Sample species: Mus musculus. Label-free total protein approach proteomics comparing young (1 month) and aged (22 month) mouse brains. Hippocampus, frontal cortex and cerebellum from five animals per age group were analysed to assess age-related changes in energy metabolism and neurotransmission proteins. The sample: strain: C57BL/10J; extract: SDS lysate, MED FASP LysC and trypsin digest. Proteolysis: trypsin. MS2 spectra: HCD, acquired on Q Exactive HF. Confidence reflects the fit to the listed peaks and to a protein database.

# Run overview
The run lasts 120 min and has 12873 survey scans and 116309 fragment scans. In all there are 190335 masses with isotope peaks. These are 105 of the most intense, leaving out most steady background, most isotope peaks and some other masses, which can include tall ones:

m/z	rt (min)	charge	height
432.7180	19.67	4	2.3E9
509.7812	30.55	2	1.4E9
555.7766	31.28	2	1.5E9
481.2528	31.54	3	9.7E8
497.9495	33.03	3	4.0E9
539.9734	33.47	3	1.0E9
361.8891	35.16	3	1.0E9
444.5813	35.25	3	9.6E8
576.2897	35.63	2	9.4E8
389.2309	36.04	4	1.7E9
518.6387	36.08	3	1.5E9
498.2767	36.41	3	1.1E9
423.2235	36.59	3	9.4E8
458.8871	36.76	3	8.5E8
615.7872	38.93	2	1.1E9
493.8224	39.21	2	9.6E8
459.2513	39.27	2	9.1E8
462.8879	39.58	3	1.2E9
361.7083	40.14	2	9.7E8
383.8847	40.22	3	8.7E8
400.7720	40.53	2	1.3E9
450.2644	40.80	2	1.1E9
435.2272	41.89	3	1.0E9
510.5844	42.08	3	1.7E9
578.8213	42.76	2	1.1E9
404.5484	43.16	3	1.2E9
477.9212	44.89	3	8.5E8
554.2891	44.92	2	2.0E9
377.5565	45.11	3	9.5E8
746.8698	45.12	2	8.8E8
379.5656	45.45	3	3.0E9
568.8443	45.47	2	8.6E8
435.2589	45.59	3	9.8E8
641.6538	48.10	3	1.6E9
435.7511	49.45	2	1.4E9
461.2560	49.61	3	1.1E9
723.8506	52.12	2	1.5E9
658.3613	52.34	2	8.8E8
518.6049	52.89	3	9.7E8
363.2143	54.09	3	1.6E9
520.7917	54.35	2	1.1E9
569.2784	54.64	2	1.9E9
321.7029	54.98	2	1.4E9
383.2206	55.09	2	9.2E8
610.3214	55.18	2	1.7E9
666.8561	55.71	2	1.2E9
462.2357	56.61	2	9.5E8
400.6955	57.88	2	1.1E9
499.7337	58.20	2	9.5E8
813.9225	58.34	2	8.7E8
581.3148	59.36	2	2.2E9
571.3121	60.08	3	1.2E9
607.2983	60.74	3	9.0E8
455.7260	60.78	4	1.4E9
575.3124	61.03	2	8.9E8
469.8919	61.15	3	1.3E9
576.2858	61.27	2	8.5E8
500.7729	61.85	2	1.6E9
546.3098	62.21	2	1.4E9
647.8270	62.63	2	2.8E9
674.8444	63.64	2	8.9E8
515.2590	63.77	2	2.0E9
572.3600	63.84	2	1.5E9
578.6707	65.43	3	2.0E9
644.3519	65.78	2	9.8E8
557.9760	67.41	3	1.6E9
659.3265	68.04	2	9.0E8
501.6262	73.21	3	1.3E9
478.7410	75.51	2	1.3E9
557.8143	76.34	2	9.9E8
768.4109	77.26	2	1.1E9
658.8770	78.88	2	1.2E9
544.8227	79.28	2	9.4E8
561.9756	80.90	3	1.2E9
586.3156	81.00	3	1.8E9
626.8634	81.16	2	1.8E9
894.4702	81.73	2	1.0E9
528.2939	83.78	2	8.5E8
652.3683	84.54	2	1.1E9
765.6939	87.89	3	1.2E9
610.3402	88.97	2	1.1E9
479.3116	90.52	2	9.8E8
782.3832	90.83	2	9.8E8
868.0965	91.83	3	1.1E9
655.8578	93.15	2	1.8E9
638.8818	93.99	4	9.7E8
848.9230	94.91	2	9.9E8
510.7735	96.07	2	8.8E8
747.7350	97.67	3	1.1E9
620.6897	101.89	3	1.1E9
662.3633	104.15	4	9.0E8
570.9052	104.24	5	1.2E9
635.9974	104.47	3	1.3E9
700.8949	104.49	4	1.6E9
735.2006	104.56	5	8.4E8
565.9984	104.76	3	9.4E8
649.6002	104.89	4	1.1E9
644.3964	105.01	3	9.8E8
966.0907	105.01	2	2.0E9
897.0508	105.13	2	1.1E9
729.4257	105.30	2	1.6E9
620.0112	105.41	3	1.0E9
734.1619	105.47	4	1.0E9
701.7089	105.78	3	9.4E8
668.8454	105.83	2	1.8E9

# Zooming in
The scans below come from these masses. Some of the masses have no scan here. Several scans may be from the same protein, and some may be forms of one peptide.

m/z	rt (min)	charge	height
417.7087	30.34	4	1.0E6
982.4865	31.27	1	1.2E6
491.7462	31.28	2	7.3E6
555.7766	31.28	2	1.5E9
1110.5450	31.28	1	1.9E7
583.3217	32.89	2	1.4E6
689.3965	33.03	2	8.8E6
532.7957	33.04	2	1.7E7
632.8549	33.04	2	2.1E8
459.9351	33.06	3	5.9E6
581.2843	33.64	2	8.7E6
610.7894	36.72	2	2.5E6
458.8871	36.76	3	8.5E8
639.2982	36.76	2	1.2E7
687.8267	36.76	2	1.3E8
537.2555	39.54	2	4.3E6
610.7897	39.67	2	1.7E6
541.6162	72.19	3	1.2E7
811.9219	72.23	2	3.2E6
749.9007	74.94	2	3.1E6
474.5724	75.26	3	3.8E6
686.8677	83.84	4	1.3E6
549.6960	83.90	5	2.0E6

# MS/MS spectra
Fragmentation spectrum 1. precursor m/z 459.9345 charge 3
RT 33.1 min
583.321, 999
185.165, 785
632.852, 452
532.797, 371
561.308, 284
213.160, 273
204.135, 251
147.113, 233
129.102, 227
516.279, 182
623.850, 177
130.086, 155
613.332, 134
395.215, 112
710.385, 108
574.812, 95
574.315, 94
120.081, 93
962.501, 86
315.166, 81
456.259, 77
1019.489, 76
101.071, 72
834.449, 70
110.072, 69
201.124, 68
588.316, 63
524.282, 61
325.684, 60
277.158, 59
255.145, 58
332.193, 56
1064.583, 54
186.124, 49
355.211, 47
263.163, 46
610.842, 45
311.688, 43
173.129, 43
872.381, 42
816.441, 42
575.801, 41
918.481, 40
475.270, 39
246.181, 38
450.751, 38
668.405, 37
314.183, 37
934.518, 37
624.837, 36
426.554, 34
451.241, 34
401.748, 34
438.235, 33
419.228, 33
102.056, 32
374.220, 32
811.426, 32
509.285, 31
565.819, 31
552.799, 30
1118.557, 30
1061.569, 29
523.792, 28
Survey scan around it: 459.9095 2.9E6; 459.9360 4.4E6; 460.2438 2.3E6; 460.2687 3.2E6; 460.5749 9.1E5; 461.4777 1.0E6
Proposed sequence: IVTPRTPPPSQGK
Estimated probability: 0.99
From: Isoform 4 of Myelin basic protein (Mbp, P04370-4) (or a close relative)
Ions assigned:
mz,ion
101.071,imm(Q)
129.102,y1-H2O
130.086,y1-NH3
147.113,y1
173.129,internal VT-CO
185.165,a2
186.124,y2-H2O
201.124,internal VT
204.135,y2
213.160,b2
314.183,y3-H2O
315.166,y3-NH3
332.193,y3
355.211,internal TPR
419.228,y4
456.259,internal TPRT
475.270,y9-H2O++
516.279,y5
523.792,y10-H2O++
524.282,y10-NH3++
532.797,y10++
574.315,y11-H2O++
574.812,y11-NH3++
583.321,y11++
613.332,y6
623.850,y12-H2O++
632.852,y12++
668.405,b6
710.385,y7
811.426,y8
1064.583,y10

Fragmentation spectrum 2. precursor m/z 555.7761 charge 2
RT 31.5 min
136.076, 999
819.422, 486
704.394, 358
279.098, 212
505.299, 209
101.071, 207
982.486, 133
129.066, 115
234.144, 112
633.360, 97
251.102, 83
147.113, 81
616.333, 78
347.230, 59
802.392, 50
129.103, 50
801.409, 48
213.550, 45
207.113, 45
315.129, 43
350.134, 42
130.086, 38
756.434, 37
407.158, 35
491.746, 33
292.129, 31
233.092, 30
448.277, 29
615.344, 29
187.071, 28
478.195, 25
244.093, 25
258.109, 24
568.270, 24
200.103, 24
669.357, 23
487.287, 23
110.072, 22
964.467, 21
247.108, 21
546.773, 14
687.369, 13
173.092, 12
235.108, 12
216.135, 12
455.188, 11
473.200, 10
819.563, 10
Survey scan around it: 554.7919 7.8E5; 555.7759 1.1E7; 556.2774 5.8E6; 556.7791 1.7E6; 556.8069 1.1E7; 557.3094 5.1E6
Proposed sequence: GAYDAQGTLSK
Estimated probability: 0.99
From: Isoform 4 of Myelin basic protein (Mbp, P04370-4) (or a close relative)
Ions assigned:
mz,ion
101.071,a2
129.066,b2
129.103,y1-H2O
130.086,y1-NH3
136.076,imm(Y)
147.113,y1
187.071,internal DA
200.103,internal AQ
207.113,internal AY-CO
216.135,y2-H2O
234.144,y2
235.108,internal AY
251.102,internal YD-CO
279.098,internal YD
292.129,b3
315.129,internal DAQ
347.230,y3
350.134,internal AYD
407.158,b4
448.277,y4
478.195,b5
487.287,y5-H2O
491.746,y9++
505.299,y5
546.773,p-H2O++
615.344,y6-H2O
616.333,y6-NH3
633.360,y6
687.369,y7-NH3
704.394,y7
801.409,y8-H2O
802.392,y8-NH3
819.422,y8
964.467,y9-H2O
982.486,y9

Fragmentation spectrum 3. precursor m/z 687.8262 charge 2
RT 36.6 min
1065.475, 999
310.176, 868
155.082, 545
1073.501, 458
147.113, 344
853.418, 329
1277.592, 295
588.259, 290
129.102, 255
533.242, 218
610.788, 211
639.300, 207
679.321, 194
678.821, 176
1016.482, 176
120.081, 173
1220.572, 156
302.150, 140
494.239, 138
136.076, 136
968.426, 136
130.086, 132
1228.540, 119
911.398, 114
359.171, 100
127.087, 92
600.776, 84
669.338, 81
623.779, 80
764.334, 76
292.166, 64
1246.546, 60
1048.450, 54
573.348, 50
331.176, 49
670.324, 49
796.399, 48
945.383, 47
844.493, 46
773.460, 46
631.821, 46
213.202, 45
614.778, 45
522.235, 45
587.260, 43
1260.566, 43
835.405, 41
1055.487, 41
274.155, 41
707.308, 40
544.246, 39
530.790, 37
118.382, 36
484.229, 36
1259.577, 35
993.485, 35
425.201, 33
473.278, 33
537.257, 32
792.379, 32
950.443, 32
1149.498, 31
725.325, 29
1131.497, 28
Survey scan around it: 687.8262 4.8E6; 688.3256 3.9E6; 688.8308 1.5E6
Proposed sequence: PGFGYGGRASDYK
Estimated probability: 0.99
From: Isoform 4 of Myelin basic protein (Mbp, P04370-4) (or a close relative)
Ions assigned:
mz,ion
120.081,imm(F)
127.087,a2
129.102,y1-H2O
130.086,y1-NH3
136.076,imm(Y)
147.113,y1
155.082,b2
274.155,a3
292.166,y2-H2O
302.150,b3
310.176,y2
331.176,a4
359.171,b4
425.201,y3
494.239,a5
522.235,b5
533.242,b11++
537.257,y10++
610.788,y11++
614.778,b12++
639.300,y12++
678.821,p-H2O++
679.321,p-H2O++ 13C
792.379,b8
796.399,y7
835.405,y8-H2O
853.418,y8
950.443,b10
1016.482,y9
1048.450,b11-NH3
1055.487,y10-H2O
1065.475,b11
1073.501,y10
1220.572,y11
1228.540,b12
1259.577,y12-H2O
1260.566,y12-NH3
1277.592,y12

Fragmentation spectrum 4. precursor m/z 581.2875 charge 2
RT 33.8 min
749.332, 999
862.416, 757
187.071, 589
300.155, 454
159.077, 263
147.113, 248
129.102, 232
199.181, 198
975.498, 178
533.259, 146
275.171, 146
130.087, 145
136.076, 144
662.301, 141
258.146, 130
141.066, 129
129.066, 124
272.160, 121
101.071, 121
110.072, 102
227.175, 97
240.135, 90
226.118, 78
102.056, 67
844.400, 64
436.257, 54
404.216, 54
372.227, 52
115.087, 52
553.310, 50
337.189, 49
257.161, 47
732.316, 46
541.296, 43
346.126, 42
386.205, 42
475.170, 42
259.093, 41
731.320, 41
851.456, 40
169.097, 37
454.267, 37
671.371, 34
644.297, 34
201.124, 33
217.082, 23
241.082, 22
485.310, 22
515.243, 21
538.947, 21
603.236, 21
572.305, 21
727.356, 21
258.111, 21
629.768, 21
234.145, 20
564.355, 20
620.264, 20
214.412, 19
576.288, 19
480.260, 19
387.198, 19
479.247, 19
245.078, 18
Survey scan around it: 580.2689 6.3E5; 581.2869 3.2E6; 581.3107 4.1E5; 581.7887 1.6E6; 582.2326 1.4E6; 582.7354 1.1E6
Proposed sequence: GEILSEEEQK
Estimated probability: 0.99
From: Choline/ethanolamine kinase (Chkb, O55229)
Ions assigned:
mz,ion
101.071,imm(Q)
102.056,imm(E)
129.102,y1-H2O
130.087,y1-NH3
147.113,y1
159.077,a2
187.071,b2
199.181,internal IL-CO
201.124,internal LS
217.082,internal SE
227.175,internal IL
241.082,internal EE-H2O
257.161,y2-H2O
258.111,internal EQ
258.146,y2-NH3
259.093,internal EE
272.160,a3
275.171,y2
300.155,b3
346.126,internal SEE
386.205,y3-H2O
404.216,y3
475.170,internal SEEE
479.247,y8-H2O++
515.243,y4-H2O
533.259,y4
662.301,y5
731.320,y6-H2O
749.332,y6
844.400,y7-H2O
862.416,y7
975.498,y8

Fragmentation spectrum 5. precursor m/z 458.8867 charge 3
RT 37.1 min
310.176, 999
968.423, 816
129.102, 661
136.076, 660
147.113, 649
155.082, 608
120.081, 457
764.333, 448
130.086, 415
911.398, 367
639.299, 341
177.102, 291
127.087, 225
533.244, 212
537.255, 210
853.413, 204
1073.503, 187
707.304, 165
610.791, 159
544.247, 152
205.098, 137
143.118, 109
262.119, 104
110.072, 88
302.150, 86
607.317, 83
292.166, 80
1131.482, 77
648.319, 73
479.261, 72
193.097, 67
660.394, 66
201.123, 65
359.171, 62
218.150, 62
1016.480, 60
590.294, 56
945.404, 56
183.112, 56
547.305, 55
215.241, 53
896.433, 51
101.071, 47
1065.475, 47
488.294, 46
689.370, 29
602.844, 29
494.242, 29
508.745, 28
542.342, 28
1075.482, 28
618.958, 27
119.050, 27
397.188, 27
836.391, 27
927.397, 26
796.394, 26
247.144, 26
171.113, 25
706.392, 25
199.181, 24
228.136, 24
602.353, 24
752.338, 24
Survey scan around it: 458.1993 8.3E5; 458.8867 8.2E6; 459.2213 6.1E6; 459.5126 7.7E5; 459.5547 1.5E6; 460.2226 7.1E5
Same neutral mass as scan 3, at another charge and at about the same time. Recurring here: scan 3's y2, y7, y8, y9, y10, y10++, y11++ and y12++.
Proposed sequence: PGFGYGGRASDYK
Estimated probability: 0.99
From: Isoform 4 of Myelin basic protein (Mbp, P04370-4) (or a close relative)
Ions assigned:
mz,ion
120.081,imm(F)
127.087,a2
129.102,y1-H2O
130.086,y1-NH3
136.076,imm(Y)
147.113,y1
155.082,b2
177.102,internal GF-CO
205.098,internal GF
262.119,internal GFG
292.166,y2-H2O
302.150,b3
310.176,y2
359.171,b4
508.745,y9++
533.244,b11++
537.255,y10++
610.791,y11++
639.299,y12++
796.394,y7
836.391,y8-NH3
853.413,y8
1016.480,y9
1065.475,b11
1073.503,y10

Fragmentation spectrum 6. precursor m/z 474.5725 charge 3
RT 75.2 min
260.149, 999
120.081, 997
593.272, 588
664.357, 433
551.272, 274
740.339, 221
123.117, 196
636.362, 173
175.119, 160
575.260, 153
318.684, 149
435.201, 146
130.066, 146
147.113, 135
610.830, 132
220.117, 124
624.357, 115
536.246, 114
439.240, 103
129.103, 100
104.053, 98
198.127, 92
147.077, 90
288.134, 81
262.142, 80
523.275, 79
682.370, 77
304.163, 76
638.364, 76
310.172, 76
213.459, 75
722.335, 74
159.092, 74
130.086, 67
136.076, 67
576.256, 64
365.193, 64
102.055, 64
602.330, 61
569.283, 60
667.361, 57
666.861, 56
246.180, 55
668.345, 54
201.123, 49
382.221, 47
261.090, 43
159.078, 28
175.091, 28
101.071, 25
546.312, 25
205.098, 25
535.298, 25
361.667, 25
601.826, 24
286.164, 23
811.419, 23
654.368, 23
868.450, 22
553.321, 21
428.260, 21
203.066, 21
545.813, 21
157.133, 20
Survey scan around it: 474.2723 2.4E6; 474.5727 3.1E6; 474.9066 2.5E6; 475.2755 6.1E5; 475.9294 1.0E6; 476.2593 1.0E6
Proposed sequence: EPRWLFGTMER
Estimated probability: 0.99
From: Choline/ethanolamine kinase (Chkb, O55229)
Ions assigned:
mz,ion
102.055,a1
104.053,imm(M)
120.081,imm(F)
159.078,internal GT
159.092,imm(W)
175.119,y1
205.098,internal FG
261.090,internal ME
288.134,y5-H2O++
304.163,y2
361.667,y6-H2O++
365.193,b3-H2O
435.201,y3
536.246,y4
551.272,b4-H2O
553.321,internal PRWL
569.283,b4
575.260,y5-H2O
593.272,y5
654.368,a5
664.357,b5-H2O
682.370,b5
722.335,y6-H2O
740.339,y6
811.419,b6-H2O
868.450,b7-H2O

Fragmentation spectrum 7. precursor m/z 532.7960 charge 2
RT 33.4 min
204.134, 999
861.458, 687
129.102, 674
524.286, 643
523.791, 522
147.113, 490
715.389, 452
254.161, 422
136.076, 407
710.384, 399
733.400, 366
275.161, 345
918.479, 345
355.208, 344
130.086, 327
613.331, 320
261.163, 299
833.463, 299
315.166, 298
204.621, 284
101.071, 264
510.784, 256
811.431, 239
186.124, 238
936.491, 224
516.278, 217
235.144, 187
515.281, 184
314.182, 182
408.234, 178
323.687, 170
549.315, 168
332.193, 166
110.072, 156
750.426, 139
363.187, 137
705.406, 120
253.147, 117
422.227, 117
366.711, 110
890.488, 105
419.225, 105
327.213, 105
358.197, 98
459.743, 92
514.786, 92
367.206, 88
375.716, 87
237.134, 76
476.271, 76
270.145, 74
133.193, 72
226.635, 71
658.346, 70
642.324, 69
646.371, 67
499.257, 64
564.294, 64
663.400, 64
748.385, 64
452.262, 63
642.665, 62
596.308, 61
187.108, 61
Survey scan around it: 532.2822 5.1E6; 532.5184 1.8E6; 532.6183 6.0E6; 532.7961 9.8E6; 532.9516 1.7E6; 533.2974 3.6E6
Relative to scan 1, this peptide measures about 313.20 Da lighter. The two peak together, so the shorter may have broken off the longer in the ion source. Recurring here: scan 1's y1, y2, y3, y4, y5, y6, y7 and y8. Moved by the same mass: scan 1's b6 to 355.208 (b3 here).
Proposed sequence: PRTPPPSQGK
Estimated probability: 0.99
From: Isoform 4 of Myelin basic protein (Mbp, P04370-4) (or a close relative)
Ions assigned:
mz,ion
101.071,imm(Q)
129.102,y1-H2O
130.086,y1-NH3
147.113,y1
186.124,y2-H2O
187.108,y2-NH3
204.134,y2
237.134,b2-NH3
254.161,b2
275.161,b5++
314.182,y3-H2O
315.166,y3-NH3
323.687,b6++
327.213,a3
332.193,y3
355.208,b3
358.197,b7-H2O++
367.206,b7++
419.225,y4
422.227,b8-H2O++
452.262,b4
459.743,b9++
516.278,y5
523.791,p-H2O++
524.286,p-NH3++
549.315,b5
596.308,y6-NH3
613.331,y6
646.371,b6
705.406,a7
710.384,y7
715.389,b7-H2O
733.400,b7
811.431,y8
833.463,a8
861.458,b8
890.488,a9
918.479,b9

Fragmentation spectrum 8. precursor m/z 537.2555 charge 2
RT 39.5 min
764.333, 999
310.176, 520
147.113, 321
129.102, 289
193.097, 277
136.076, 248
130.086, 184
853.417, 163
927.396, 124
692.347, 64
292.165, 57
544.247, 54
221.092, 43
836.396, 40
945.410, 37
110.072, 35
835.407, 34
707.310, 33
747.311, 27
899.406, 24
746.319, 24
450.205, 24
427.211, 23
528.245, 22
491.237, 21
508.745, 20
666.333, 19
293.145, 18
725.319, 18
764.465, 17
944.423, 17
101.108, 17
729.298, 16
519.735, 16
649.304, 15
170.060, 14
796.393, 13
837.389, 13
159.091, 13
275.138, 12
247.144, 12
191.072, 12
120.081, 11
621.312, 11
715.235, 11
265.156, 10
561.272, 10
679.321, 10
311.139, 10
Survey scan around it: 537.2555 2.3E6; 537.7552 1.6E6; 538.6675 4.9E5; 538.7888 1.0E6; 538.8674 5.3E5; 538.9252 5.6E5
Against scan 3, this peptide measures about 301.14 Da lighter. The peaks in common include that scan's y1, y2, y7 and y8. Shifted by that mass: scan 3's b5 to 221.092 (b2 here), b8 to 491.237 (b5 here), b10 to 649.304 (b7 here), b11 to 764.333 (b8 here), b12 to 927.396 (b9 here).
Proposed sequence: GYGGRASDYK
Estimated probability: 0.99
From: Isoform 4 of Myelin basic protein (Mbp, P04370-4) (or a close relative)
Ions assigned:
mz,ion
101.108,imm(K)
129.102,y1-H2O
130.086,y1-NH3
136.076,imm(Y)
147.113,y1
193.097,a2
221.092,b2
292.165,y2-H2O
310.176,y2
427.211,y8++
491.237,b5
508.745,y9++
528.245,p-H2O++
621.312,a7
649.304,b7
746.319,b8-H2O
747.311,b8-NH3
764.333,b8
796.393,y7
835.407,y8-H2O
836.396,y8-NH3
853.417,y8
899.406,a9
927.396,b9

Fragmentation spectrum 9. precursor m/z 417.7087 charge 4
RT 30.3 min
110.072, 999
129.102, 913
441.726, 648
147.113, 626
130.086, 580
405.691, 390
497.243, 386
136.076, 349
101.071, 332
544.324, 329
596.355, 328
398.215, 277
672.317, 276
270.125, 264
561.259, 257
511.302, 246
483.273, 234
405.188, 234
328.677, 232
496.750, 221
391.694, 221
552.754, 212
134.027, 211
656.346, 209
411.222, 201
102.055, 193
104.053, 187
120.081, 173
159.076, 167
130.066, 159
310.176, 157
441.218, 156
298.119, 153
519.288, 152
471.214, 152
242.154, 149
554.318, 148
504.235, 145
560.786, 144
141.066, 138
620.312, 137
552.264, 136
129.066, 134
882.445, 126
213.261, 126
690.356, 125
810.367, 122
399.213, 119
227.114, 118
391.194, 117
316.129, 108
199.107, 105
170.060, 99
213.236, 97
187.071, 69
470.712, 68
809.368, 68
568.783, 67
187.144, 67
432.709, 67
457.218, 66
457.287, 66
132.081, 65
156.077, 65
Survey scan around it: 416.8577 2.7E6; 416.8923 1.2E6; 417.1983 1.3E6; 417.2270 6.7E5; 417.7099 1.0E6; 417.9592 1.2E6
Proposed sequence: EWLTQQPEHSREK
Estimated probability: 0.99
From: ATP-dependent RNA helicase SUPV3L1, mitochondrial (Supv3l1, Q80YD1)
Ions assigned:
mz,ion
101.071,imm(Q)
102.055,a1
110.072,imm(H)
129.102,y1-H2O
130.066,y2-NH3++
130.086,y1-NH3
147.113,y1
298.119,b2-H2O
316.129,b2
328.677,y5++
441.726,y7++
496.750,y8-H2O++
497.243,y8-NH3++
519.288,y4
620.312,y10++
656.346,y5
882.445,y7

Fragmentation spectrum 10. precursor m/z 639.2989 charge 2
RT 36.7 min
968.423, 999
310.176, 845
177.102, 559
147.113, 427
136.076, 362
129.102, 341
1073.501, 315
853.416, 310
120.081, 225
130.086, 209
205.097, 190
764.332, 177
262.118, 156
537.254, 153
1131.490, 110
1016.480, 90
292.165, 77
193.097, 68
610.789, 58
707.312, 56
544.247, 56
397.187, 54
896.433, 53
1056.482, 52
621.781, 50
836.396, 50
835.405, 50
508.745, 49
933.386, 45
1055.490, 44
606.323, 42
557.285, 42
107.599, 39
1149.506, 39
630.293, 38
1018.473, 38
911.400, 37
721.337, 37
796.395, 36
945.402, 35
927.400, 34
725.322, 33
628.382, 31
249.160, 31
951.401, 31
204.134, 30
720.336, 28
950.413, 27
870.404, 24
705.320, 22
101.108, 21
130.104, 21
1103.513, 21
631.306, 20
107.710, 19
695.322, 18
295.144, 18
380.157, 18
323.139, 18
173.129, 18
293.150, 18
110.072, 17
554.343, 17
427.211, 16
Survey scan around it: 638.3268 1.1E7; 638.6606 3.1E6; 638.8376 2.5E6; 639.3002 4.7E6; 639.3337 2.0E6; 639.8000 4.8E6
Against scan 3, this peptide measures about 97.05 Da lighter. Shared peaks include scan 3's y1, y2, y7, y8, y9, y10, y10++ and y11++. Shifted by that mass: scan 3's b3 to 205.097 (b2 here), b4 to 262.118 (b3 here), b8 to 695.322 (b7 here), b11 to 968.423 (b10 here), b12 to 1131.490 (b11 here).
Proposed sequence: GFGYGGRASDYK
Estimated probability: 0.99
From: Isoform 4 of Myelin basic protein (Mbp, P04370-4) (or a close relative)
Ions assigned:
mz,ion
101.108,imm(K)
120.081,imm(F)
129.102,y1-H2O
130.086,y1-NH3
130.104,y1-H2O 13C
136.076,imm(Y)
147.113,y1
177.102,a2
205.097,b2
262.118,b3
292.165,y2-H2O
293.150,y2-NH3
310.176,y2
427.211,y8++
508.745,y9++
537.254,y10++
610.789,y11++
630.293,p-H2O++
695.322,b7
796.395,y7
835.405,y8-H2O
836.396,y8-NH3
853.416,y8
950.413,b10-H2O
951.401,b10-NH3
968.423,b10
1016.480,y9
1055.490,y10-H2O
1056.482,y10-NH3
1073.501,y10
1131.490,b11

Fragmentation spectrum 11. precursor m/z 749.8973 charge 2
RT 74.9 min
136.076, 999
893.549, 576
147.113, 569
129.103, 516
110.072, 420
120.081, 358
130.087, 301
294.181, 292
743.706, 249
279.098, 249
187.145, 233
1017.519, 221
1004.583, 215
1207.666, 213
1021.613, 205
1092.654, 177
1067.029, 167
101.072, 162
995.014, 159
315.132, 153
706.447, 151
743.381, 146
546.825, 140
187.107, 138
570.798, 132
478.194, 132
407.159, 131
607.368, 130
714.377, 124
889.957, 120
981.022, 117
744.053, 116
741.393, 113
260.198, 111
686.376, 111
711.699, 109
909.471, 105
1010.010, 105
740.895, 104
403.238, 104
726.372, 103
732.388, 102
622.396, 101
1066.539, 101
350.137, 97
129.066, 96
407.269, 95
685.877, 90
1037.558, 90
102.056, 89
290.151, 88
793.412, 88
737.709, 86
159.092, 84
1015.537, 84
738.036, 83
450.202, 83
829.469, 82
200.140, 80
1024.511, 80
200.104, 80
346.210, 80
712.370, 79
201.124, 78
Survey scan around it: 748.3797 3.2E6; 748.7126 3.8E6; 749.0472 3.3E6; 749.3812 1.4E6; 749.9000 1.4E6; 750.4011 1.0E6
Compared with scan 2, the neutral mass is about 388.24 Da heavier. Shared peaks include scan 2's b2, b4, b5 and y1. Shifted by that mass: that scan's y2 to 622.396 (y5 here), y5 to 893.549 (y8 here), y6 to 1021.613 (y9 here), y7 to 1092.654 (y10 here), y8 to 1207.666 (y11 here).
Proposed sequence: GAYDAQGTLSKIFK
Estimated probability: 0.99
From: Isoform 4 of Myelin basic protein (Mbp, P04370-4) (or a close relative)
Ions assigned:
mz,ion
101.072,a2
120.081,imm(F)
129.066,b2
129.103,y1-H2O
130.087,y1-NH3
136.076,imm(Y)
147.113,y1
200.104,internal AQ
201.124,internal LS
279.098,internal YD
294.181,y2
315.132,internal DAQ
350.137,internal AYD
407.159,b4
407.269,y3
450.202,a5
478.194,b5
546.825,y10++
622.396,y5
685.877,y12++
686.376,y12++ 13C
740.895,p-H2O++
741.393,p-NH3++
893.549,y8
1004.583,y9-NH3
1021.613,y9
1092.654,y10
1207.666,y11

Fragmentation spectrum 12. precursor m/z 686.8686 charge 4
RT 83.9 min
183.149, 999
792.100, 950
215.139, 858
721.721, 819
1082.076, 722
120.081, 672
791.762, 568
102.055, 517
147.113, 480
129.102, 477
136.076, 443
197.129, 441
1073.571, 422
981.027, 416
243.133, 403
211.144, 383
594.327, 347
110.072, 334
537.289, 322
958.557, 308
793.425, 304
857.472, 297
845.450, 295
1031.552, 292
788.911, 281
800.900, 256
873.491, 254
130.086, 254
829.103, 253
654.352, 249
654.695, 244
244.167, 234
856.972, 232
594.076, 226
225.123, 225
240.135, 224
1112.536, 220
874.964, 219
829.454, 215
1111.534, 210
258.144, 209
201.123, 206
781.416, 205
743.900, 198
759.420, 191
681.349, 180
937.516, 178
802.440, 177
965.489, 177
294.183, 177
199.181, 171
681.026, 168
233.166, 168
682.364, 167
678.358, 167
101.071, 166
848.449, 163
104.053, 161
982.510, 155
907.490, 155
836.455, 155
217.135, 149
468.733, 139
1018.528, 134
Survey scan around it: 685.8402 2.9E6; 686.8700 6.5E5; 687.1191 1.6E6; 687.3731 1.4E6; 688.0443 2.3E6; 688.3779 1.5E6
Proposed sequence: ELEPITTSQALQIAGRAGRFSSHFK
Estimated probability: 0.99
From: ATP-dependent RNA helicase SUPV3L1, mitochondrial (Supv3l1, Q80YD1)
Ions assigned:
mz,ion
101.071,imm(Q)
102.055,a1
110.072,imm(H)
120.081,imm(F)
129.102,y1-H2O
130.086,y1-NH3
147.113,y1
183.149,internal PI-CO
211.144,internal PI
215.139,a2
225.123,b2-H2O
243.133,b2
294.183,y2
594.076,y22++++
594.327,y22++++ 13C
654.352,y18+++
682.364,p-H2O++++
721.721,y20+++
759.420,y21+++
781.416,y14++
791.762,y22+++
792.100,y22+++ 13C
829.454,y15-NH3++
873.491,y16++
937.516,y17++
965.489,y8
981.027,y18++
1018.528,y9-H2O
1031.552,y19++
1073.571,y20-NH3++
1082.076,y20++

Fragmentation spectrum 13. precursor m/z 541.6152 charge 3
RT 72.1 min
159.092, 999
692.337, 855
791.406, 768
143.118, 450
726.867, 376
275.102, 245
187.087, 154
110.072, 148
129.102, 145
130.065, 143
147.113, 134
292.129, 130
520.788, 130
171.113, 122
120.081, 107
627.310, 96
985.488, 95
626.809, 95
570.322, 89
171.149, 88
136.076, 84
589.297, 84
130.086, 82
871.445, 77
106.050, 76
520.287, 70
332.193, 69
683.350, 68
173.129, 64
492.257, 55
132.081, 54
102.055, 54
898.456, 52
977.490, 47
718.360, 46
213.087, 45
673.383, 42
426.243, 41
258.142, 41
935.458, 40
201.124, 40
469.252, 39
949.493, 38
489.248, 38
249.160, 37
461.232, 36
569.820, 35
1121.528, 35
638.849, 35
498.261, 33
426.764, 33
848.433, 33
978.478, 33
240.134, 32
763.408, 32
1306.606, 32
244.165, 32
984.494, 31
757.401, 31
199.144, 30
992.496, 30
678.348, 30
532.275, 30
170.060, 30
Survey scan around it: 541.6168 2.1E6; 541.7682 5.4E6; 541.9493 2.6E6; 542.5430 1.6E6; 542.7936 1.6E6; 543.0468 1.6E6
Proposed sequence: GLSLSRFSWGAEGQK
Estimated probability: 0.99
From: Isoform 4 of Myelin basic protein (Mbp, P04370-4) (or a close relative)
Ions assigned:
mz,ion
102.055,imm(E)
120.081,imm(F)
129.102,y1-H2O
130.086,y1-NH3
143.118,a2
147.113,y1
159.092,imm(W)
171.113,b2
240.134,b3-H2O
258.142,b3
332.193,y3
461.232,y4
532.275,y5
589.297,y6
626.809,y11++
627.310,y11++ 13C
683.350,y12++
718.360,y13-NH3++
726.867,y13++

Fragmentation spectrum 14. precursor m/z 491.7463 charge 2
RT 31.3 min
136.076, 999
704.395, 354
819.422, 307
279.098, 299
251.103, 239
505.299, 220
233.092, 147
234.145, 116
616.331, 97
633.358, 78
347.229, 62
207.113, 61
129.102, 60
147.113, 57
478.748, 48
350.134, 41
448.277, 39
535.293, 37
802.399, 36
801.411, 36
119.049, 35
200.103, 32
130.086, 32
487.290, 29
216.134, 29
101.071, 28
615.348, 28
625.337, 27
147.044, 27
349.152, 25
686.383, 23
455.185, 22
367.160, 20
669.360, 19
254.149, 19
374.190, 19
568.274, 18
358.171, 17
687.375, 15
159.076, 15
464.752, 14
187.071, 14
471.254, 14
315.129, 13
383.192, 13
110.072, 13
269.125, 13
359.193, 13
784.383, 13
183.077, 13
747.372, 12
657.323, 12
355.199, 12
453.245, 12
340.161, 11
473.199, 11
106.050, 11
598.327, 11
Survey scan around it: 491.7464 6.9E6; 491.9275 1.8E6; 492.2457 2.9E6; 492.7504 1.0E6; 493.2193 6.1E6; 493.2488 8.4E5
Against scan 2, this peptide measures about 128.06 Da lighter. The two peak together, so the shorter may have broken off the longer in the ion source. Recurring here: that scan's y1, y2, y3, y4, y5, y6, y7 and y8. Moved by the same mass: that scan's b4 to 279.098 (b2 here), b5 to 350.134 (b3 here).
Proposed sequence: YDAQGTLSK
Estimated probability: 0.99
From: Isoform 4 of Myelin basic protein (Mbp, P04370-4) (or a close relative)
Ions assigned:
mz,ion
101.071,imm(Q)
129.102,y1-H2O
130.086,y1-NH3
136.076,imm(Y)
147.113,y1
159.076,internal GT
187.071,internal DA
200.103,internal AQ
216.134,y2-H2O
234.145,y2
251.103,a2
279.098,b2
315.129,internal DAQ
347.229,y3
350.134,b3
358.171,internal AQGT
359.193,internal GTLS
448.277,y4
487.290,y5-H2O
505.299,y5
615.348,y6-H2O
616.331,y6-NH3
633.358,y6
686.383,y7-H2O
704.395,y7
801.411,y8-H2O
802.399,y8-NH3
819.422,y8

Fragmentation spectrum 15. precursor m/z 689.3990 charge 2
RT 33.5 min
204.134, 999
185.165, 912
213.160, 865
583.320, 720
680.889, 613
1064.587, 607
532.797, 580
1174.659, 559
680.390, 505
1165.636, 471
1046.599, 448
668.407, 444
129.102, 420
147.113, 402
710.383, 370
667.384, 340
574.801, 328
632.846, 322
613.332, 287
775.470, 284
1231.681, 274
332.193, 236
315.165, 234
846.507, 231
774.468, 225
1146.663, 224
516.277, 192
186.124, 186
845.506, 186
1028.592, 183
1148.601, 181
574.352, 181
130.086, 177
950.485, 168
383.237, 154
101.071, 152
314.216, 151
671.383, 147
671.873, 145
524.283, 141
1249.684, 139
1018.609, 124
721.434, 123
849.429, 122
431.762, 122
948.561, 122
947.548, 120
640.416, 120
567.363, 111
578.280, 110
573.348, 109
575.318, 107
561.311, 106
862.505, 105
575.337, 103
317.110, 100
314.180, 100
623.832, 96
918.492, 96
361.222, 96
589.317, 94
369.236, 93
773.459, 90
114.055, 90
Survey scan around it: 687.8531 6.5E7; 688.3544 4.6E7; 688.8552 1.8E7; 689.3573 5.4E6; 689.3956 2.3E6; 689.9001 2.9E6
Same neutral mass as scan 1, at another charge and at about the same time. The peaks in common include scan 1's y2, y3, y5, y6, y7, y10, y10++ and y11++.
Proposed sequence: IVTPRTPPPSQGK
Estimated probability: 0.99
From: Isoform 4 of Myelin basic protein (Mbp, P04370-4) (or a close relative)
Ions assigned:
mz,ion
101.071,imm(Q)
129.102,y1-H2O
130.086,y1-NH3
147.113,y1
185.165,a2
186.124,y2-H2O
204.134,y2
213.160,b2
314.180,y3-H2O
315.165,y3-NH3
332.193,y3
383.237,b7++
431.762,b8++
516.277,y5
524.283,y10-NH3++
532.797,y10++
567.363,b5
583.320,y11++
613.332,y6
640.416,a6
668.407,b6
680.390,p-H2O++
680.889,p-NH3++
710.383,y7
1018.609,a10
1028.592,b10-H2O
1046.599,b10
1064.587,y10
1146.663,a11
1148.601,y11-NH3
1165.636,y11
1174.659,b11
1231.681,b12

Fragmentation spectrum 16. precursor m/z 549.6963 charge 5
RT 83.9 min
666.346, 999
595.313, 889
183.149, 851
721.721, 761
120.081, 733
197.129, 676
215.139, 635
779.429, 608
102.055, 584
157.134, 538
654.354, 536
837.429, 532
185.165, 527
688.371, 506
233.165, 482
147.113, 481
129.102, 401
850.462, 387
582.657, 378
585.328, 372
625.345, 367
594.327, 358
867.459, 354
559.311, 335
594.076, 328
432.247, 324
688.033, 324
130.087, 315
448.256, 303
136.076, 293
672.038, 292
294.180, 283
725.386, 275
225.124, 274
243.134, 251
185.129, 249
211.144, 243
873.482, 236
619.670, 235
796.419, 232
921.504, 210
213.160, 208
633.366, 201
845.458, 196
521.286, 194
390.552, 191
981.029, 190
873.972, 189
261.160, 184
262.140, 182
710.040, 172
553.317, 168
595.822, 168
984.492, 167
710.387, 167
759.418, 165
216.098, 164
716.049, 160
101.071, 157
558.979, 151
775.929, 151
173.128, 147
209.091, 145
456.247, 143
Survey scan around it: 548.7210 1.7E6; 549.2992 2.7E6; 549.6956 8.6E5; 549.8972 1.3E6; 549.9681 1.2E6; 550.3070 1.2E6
The same neutral mass as scan 12, at another charge and at about the same time. Shared peaks include that scan's b2, y1, y2, y16++, y18++, y18+++, y20+++ and y21+++.
Proposed sequence: ELEPITTSQALQIAGRAGRFSSHFK
Estimated probability: 0.90
From: ATP-dependent RNA helicase SUPV3L1, mitochondrial (Supv3l1, Q80YD1)
Ions assigned:
mz,ion
101.071,imm(Q)
102.055,a1
120.081,imm(F)
129.102,y1-H2O
130.087,y1-NH3
147.113,y1
215.139,a2
225.124,b2-H2O
243.134,b2
294.180,y2
521.286,y14+++
558.979,y15+++
582.657,y16+++
625.345,y17+++
654.354,y18+++
688.033,y19+++
688.371,y19+++ 13C
721.721,y20+++
759.418,y21+++
873.482,y16++
981.029,y18++

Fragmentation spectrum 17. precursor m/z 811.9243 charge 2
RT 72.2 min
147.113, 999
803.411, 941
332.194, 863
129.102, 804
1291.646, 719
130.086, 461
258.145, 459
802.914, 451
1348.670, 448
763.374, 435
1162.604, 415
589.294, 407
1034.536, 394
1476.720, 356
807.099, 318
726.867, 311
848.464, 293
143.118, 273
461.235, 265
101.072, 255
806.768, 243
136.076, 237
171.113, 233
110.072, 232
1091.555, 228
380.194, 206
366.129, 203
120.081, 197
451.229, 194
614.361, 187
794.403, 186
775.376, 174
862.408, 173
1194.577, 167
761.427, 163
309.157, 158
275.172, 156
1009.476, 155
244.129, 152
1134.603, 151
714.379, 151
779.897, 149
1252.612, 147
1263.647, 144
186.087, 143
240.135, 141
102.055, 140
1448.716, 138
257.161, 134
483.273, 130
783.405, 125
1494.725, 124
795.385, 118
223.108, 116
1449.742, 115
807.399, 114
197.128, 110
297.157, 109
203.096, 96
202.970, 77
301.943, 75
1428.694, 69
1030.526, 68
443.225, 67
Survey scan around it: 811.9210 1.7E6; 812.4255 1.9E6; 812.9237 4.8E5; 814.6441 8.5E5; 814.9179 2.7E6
The same neutral mass as scan 13, at another charge and at about the same time. Recurring here: scan 13's b2, b3, y1, y3, y4, y6 and y13++.
Proposed sequence: GLSLSRFSWGAEGQK
Estimated probability: 0.90
From: Isoform 4 of Myelin basic protein (Mbp, P04370-4) (or a close relative)
Ions assigned:
mz,ion
101.072,imm(Q)
102.055,imm(E)
120.081,imm(F)
129.102,y1-H2O
130.086,y1-NH3
143.118,a2
147.113,y1
171.113,b2
186.087,internal GQ
240.135,b3-H2O
257.161,y2-H2O
258.145,b3
275.172,y2
332.194,y3
443.225,y4-H2O
461.235,y4
589.294,y6
614.361,b6
726.867,y13++
761.427,b7
775.376,y7
783.405,y14++
802.914,p-H2O++
803.411,p-NH3++
848.464,b8
862.408,y8
1009.476,y9
1034.536,b9
1091.555,b10
1134.603,a11
1162.604,b11
1252.612,y11
1263.647,a12
1291.646,b12
1348.670,b13
1476.720,b14

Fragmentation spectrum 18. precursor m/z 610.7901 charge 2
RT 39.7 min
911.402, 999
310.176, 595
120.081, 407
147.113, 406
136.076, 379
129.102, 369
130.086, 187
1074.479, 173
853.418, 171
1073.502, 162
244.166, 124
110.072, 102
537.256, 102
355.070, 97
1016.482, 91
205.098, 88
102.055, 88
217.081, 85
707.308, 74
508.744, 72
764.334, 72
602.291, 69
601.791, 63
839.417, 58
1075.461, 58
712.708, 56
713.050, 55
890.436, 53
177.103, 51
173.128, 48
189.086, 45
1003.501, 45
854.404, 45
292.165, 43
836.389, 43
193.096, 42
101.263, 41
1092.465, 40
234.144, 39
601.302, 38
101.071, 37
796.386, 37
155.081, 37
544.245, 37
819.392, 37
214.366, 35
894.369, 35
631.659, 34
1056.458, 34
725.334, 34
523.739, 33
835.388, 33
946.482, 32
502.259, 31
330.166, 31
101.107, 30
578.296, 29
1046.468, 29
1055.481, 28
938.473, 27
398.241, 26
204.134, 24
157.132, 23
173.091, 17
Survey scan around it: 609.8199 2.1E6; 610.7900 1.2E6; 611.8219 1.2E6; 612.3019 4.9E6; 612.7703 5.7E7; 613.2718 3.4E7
Against scan 10, the neutral mass is about 57.02 Da lighter. The peaks in common include scan 10's y1, y2, y8, y9, y9++, y10 and y10++. Moved by the same mass: scan 10's b3 to 205.098 (b2 here), b10 to 911.402 (b9 here).
Proposed sequence: FGYGGRASDYK
Estimated probability: 0.99
From: Isoform 4 of Myelin basic protein (Mbp, P04370-4) (or a close relative)
Ions assigned:
mz,ion
101.107,imm(K)
120.081,imm(F)
129.102,y1-H2O
130.086,y1-NH3
136.076,imm(Y)
147.113,y1
177.103,a2
205.098,b2
292.165,y2-H2O
310.176,y2
508.744,y9++
537.256,y10++
836.389,y8-NH3
853.418,y8
894.369,b9-NH3
911.402,b9
1016.482,y9
1056.458,b10-H2O
1073.502,y10

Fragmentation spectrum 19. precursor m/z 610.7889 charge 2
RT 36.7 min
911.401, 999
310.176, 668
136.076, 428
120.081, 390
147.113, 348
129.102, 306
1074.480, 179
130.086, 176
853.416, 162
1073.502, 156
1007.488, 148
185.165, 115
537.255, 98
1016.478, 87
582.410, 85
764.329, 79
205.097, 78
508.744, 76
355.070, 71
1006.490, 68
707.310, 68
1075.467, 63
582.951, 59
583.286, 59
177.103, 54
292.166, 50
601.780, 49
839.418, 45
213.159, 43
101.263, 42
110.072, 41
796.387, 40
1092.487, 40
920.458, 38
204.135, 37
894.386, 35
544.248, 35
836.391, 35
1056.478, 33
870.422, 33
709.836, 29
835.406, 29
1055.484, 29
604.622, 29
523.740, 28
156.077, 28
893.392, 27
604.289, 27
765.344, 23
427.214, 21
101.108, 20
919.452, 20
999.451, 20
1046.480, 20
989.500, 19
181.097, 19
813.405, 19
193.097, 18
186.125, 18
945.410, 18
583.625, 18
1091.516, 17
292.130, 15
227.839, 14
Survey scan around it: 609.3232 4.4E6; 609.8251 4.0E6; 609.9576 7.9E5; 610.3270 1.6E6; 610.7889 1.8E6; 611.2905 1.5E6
The same precursor as scan 18, but 3 min earlier. Recurring here: that scan's b9, y1, y2, y8, y9, y9++, y10 and y10++.
Proposed sequence: FGYGGRASDYK
Estimated probability: 0.99
From: Isoform 4 of Myelin basic protein (Mbp, P04370-4) (or a close relative)
Ions assigned:
mz,ion
101.108,imm(K)
120.081,imm(F)
129.102,y1-H2O
130.086,y1-NH3
136.076,imm(Y)
147.113,y1
177.103,a2
205.097,b2
292.166,y2-H2O
310.176,y2
427.214,y8++
508.744,y9++
537.255,y10++
601.780,p-H2O++
835.406,y8-H2O
836.391,y8-NH3
853.416,y8
893.392,b9-H2O
911.401,b9
999.451,y9-NH3
1016.478,y9
1055.484,y10-H2O
1056.478,y10-NH3
1073.502,y10

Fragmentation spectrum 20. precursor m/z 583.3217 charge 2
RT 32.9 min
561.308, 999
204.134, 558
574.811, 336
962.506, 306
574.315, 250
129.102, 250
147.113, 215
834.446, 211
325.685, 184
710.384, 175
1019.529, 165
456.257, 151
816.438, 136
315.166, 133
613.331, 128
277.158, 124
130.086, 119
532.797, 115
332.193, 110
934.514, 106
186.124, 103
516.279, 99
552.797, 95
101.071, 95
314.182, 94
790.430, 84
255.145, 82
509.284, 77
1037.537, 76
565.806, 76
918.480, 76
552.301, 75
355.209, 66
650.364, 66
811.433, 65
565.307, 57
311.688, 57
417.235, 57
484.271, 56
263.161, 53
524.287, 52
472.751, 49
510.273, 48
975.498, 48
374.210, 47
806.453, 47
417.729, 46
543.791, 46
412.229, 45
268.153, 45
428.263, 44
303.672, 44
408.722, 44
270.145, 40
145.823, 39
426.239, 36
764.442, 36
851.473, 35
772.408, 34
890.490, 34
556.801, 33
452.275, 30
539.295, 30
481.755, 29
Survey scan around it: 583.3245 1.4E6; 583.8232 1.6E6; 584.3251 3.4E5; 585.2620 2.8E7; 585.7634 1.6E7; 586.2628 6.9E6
Compared with scan 7, this peptide measures about 101.05 Da heavier. Shared peaks include that scan's y1, y2, y3, y5, y6, y7 and y8. Moved by the same mass, divided by the ion's charge: that scan's b2 to 355.209 (b3 here), b3 to 456.257 (b4 here), b5 to 650.364 (b6 here), b5++ to 325.685 (b6++ here), b6++ to 374.210 (b7++ here).
Proposed sequence: TPRTPPPSQGK
Estimated probability: 0.99
From: Isoform 4 of Myelin basic protein (Mbp, P04370-4) (or a close relative)
Ions assigned:
mz,ion
101.071,imm(Q)
129.102,y1-H2O
130.086,y1-NH3
147.113,y1
186.124,y2-H2O
204.134,y2
268.153,b5-H2O++
277.158,b5++
314.182,y3-H2O
315.166,y3-NH3
325.685,b6++
332.193,y3
355.209,b3
374.210,b7++
408.722,b8-H2O++
417.729,b8++
428.263,a4
456.257,b4
472.751,b9-H2O++
481.755,b9++
484.271,y9++
510.273,b10++
516.279,y5
524.287,y10-NH3++
532.797,y10++
574.315,p-H2O++
574.811,p-NH3++
613.331,y6
650.364,b6
710.384,y7
806.453,a8
811.433,y8
816.438,b8-H2O
834.446,b8
934.514,a9
962.506,b9
1019.529,b10

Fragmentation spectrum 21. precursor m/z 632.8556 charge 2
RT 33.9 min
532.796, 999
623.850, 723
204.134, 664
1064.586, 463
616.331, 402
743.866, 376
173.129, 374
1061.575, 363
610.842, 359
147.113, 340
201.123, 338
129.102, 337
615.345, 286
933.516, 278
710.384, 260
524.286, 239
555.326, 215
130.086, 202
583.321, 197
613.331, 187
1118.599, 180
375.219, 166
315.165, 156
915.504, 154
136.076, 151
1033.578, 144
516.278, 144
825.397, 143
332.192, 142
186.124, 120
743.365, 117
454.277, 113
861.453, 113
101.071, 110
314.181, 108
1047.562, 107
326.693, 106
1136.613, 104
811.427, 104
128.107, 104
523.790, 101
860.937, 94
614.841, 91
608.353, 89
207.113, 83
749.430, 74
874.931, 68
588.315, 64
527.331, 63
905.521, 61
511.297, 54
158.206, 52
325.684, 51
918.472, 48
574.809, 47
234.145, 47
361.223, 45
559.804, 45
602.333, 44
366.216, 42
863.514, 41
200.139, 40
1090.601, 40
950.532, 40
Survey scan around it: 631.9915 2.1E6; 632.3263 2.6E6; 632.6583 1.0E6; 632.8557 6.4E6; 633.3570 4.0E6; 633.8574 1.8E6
Relative to scan 20, the neutral mass is about 99.07 Da heavier. The peaks in common include scan 20's y1, y2, y3, y5, y6, y7, y8 and y10++. Moved by the same mass, divided by the ion's charge: that scan's b3 to 454.277 (b4 here), b4 to 555.326 (b5 here), b5++ to 326.693 (b6++ here), b6 to 749.430 (b7 here), b6++ to 375.219 (b7++ here).
Proposed sequence: VTPRTPPPSQGK
Estimated probability: 0.99
From: Isoform 4 of Myelin basic protein (Mbp, P04370-4) (or a close relative)
Ions assigned:
mz,ion
101.071,imm(Q)
129.102,y1-H2O
130.086,y1-NH3
147.113,y1
173.129,a2
186.124,y2-H2O
201.123,b2
204.134,y2
314.181,y3-H2O
315.165,y3-NH3
326.693,b6++
332.192,y3
366.216,b7-H2O++
375.219,b7++
454.277,b4
516.278,y5
523.790,y10-H2O++
524.286,y10-NH3++
527.331,a5
532.796,y10++
555.326,b5
559.804,b11++
574.809,y11-NH3++
583.321,y11++
613.331,y6
623.850,p-H2O++
710.384,y7
749.430,b7
811.427,y8
905.521,a9
915.504,b9-H2O
933.516,b9
1033.578,a10
1047.562,y10-NH3
1061.575,b10
1064.586,y10
1090.601,a11
1118.599,b11

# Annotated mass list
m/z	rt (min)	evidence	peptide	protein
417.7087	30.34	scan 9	EWLTQQPEHSREK	Supv3l1
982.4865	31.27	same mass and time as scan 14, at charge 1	YDAQGTLSK	Mbp (or a close relative)
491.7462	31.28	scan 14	YDAQGTLSK	Mbp (or a close relative)
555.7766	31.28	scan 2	GAYDAQGTLSK	Mbp (or a close relative)
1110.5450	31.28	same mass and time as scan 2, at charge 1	GAYDAQGTLSK	Mbp (or a close relative)
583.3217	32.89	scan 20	TPRTPPPSQGK	Mbp (or a close relative)
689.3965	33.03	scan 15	IVTPRTPPPSQGK	Mbp (or a close relative)
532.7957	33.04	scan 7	PRTPPPSQGK	Mbp (or a close relative)
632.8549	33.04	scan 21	VTPRTPPPSQGK	Mbp (or a close relative)
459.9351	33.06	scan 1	IVTPRTPPPSQGK	Mbp (or a close relative)
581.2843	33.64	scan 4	GEILSEEEQK	Chkb
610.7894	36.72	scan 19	FGYGGRASDYK	Mbp (or a close relative)
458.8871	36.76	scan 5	PGFGYGGRASDYK	Mbp (or a close relative)
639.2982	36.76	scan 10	GFGYGGRASDYK	Mbp (or a close relative)
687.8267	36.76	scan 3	PGFGYGGRASDYK	Mbp (or a close relative)
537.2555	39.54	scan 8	GYGGRASDYK	Mbp (or a close relative)
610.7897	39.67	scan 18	FGYGGRASDYK	Mbp (or a close relative)
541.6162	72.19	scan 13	GLSLSRFSWGAEGQK	Mbp (or a close relative)
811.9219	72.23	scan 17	GLSLSRFSWGAEGQK	Mbp (or a close relative)
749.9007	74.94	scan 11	GAYDAQGTLSKIFK	Mbp (or a close relative)
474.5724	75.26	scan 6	EPRWLFGTMER	Chkb
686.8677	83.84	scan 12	ELEPITTSQALQIAGRAGRFSSHFK	Supv3l1
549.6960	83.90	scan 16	ELEPITTSQALQIAGRAGRFSSHFK	Supv3l1

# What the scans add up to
- Scans 1, 2, 3, 5, 7, 8, 10, 11, 13, 14, 15, 17, 18, 19, 20 and 21: 12 peptides of Isoform 4 of Myelin basic protein (Mbp, P04370-4). These scans cover residues 117-129, 132-159 and 167-180 of its 195 residues. Each could also come from a close relative.
- Scans 4 and 6: 2 peptides of Choline/ethanolamine kinase (Chkb, O55229). These scans cover residues 184-194 and 323-332 of its 394 residues.
- Scans 9, 12 and 16: 2 peptides of ATP-dependent RNA helicase SUPV3L1, mitochondrial (Supv3l1, Q80YD1). These scans cover residues 455-479 and 754-766 of its 779 residues.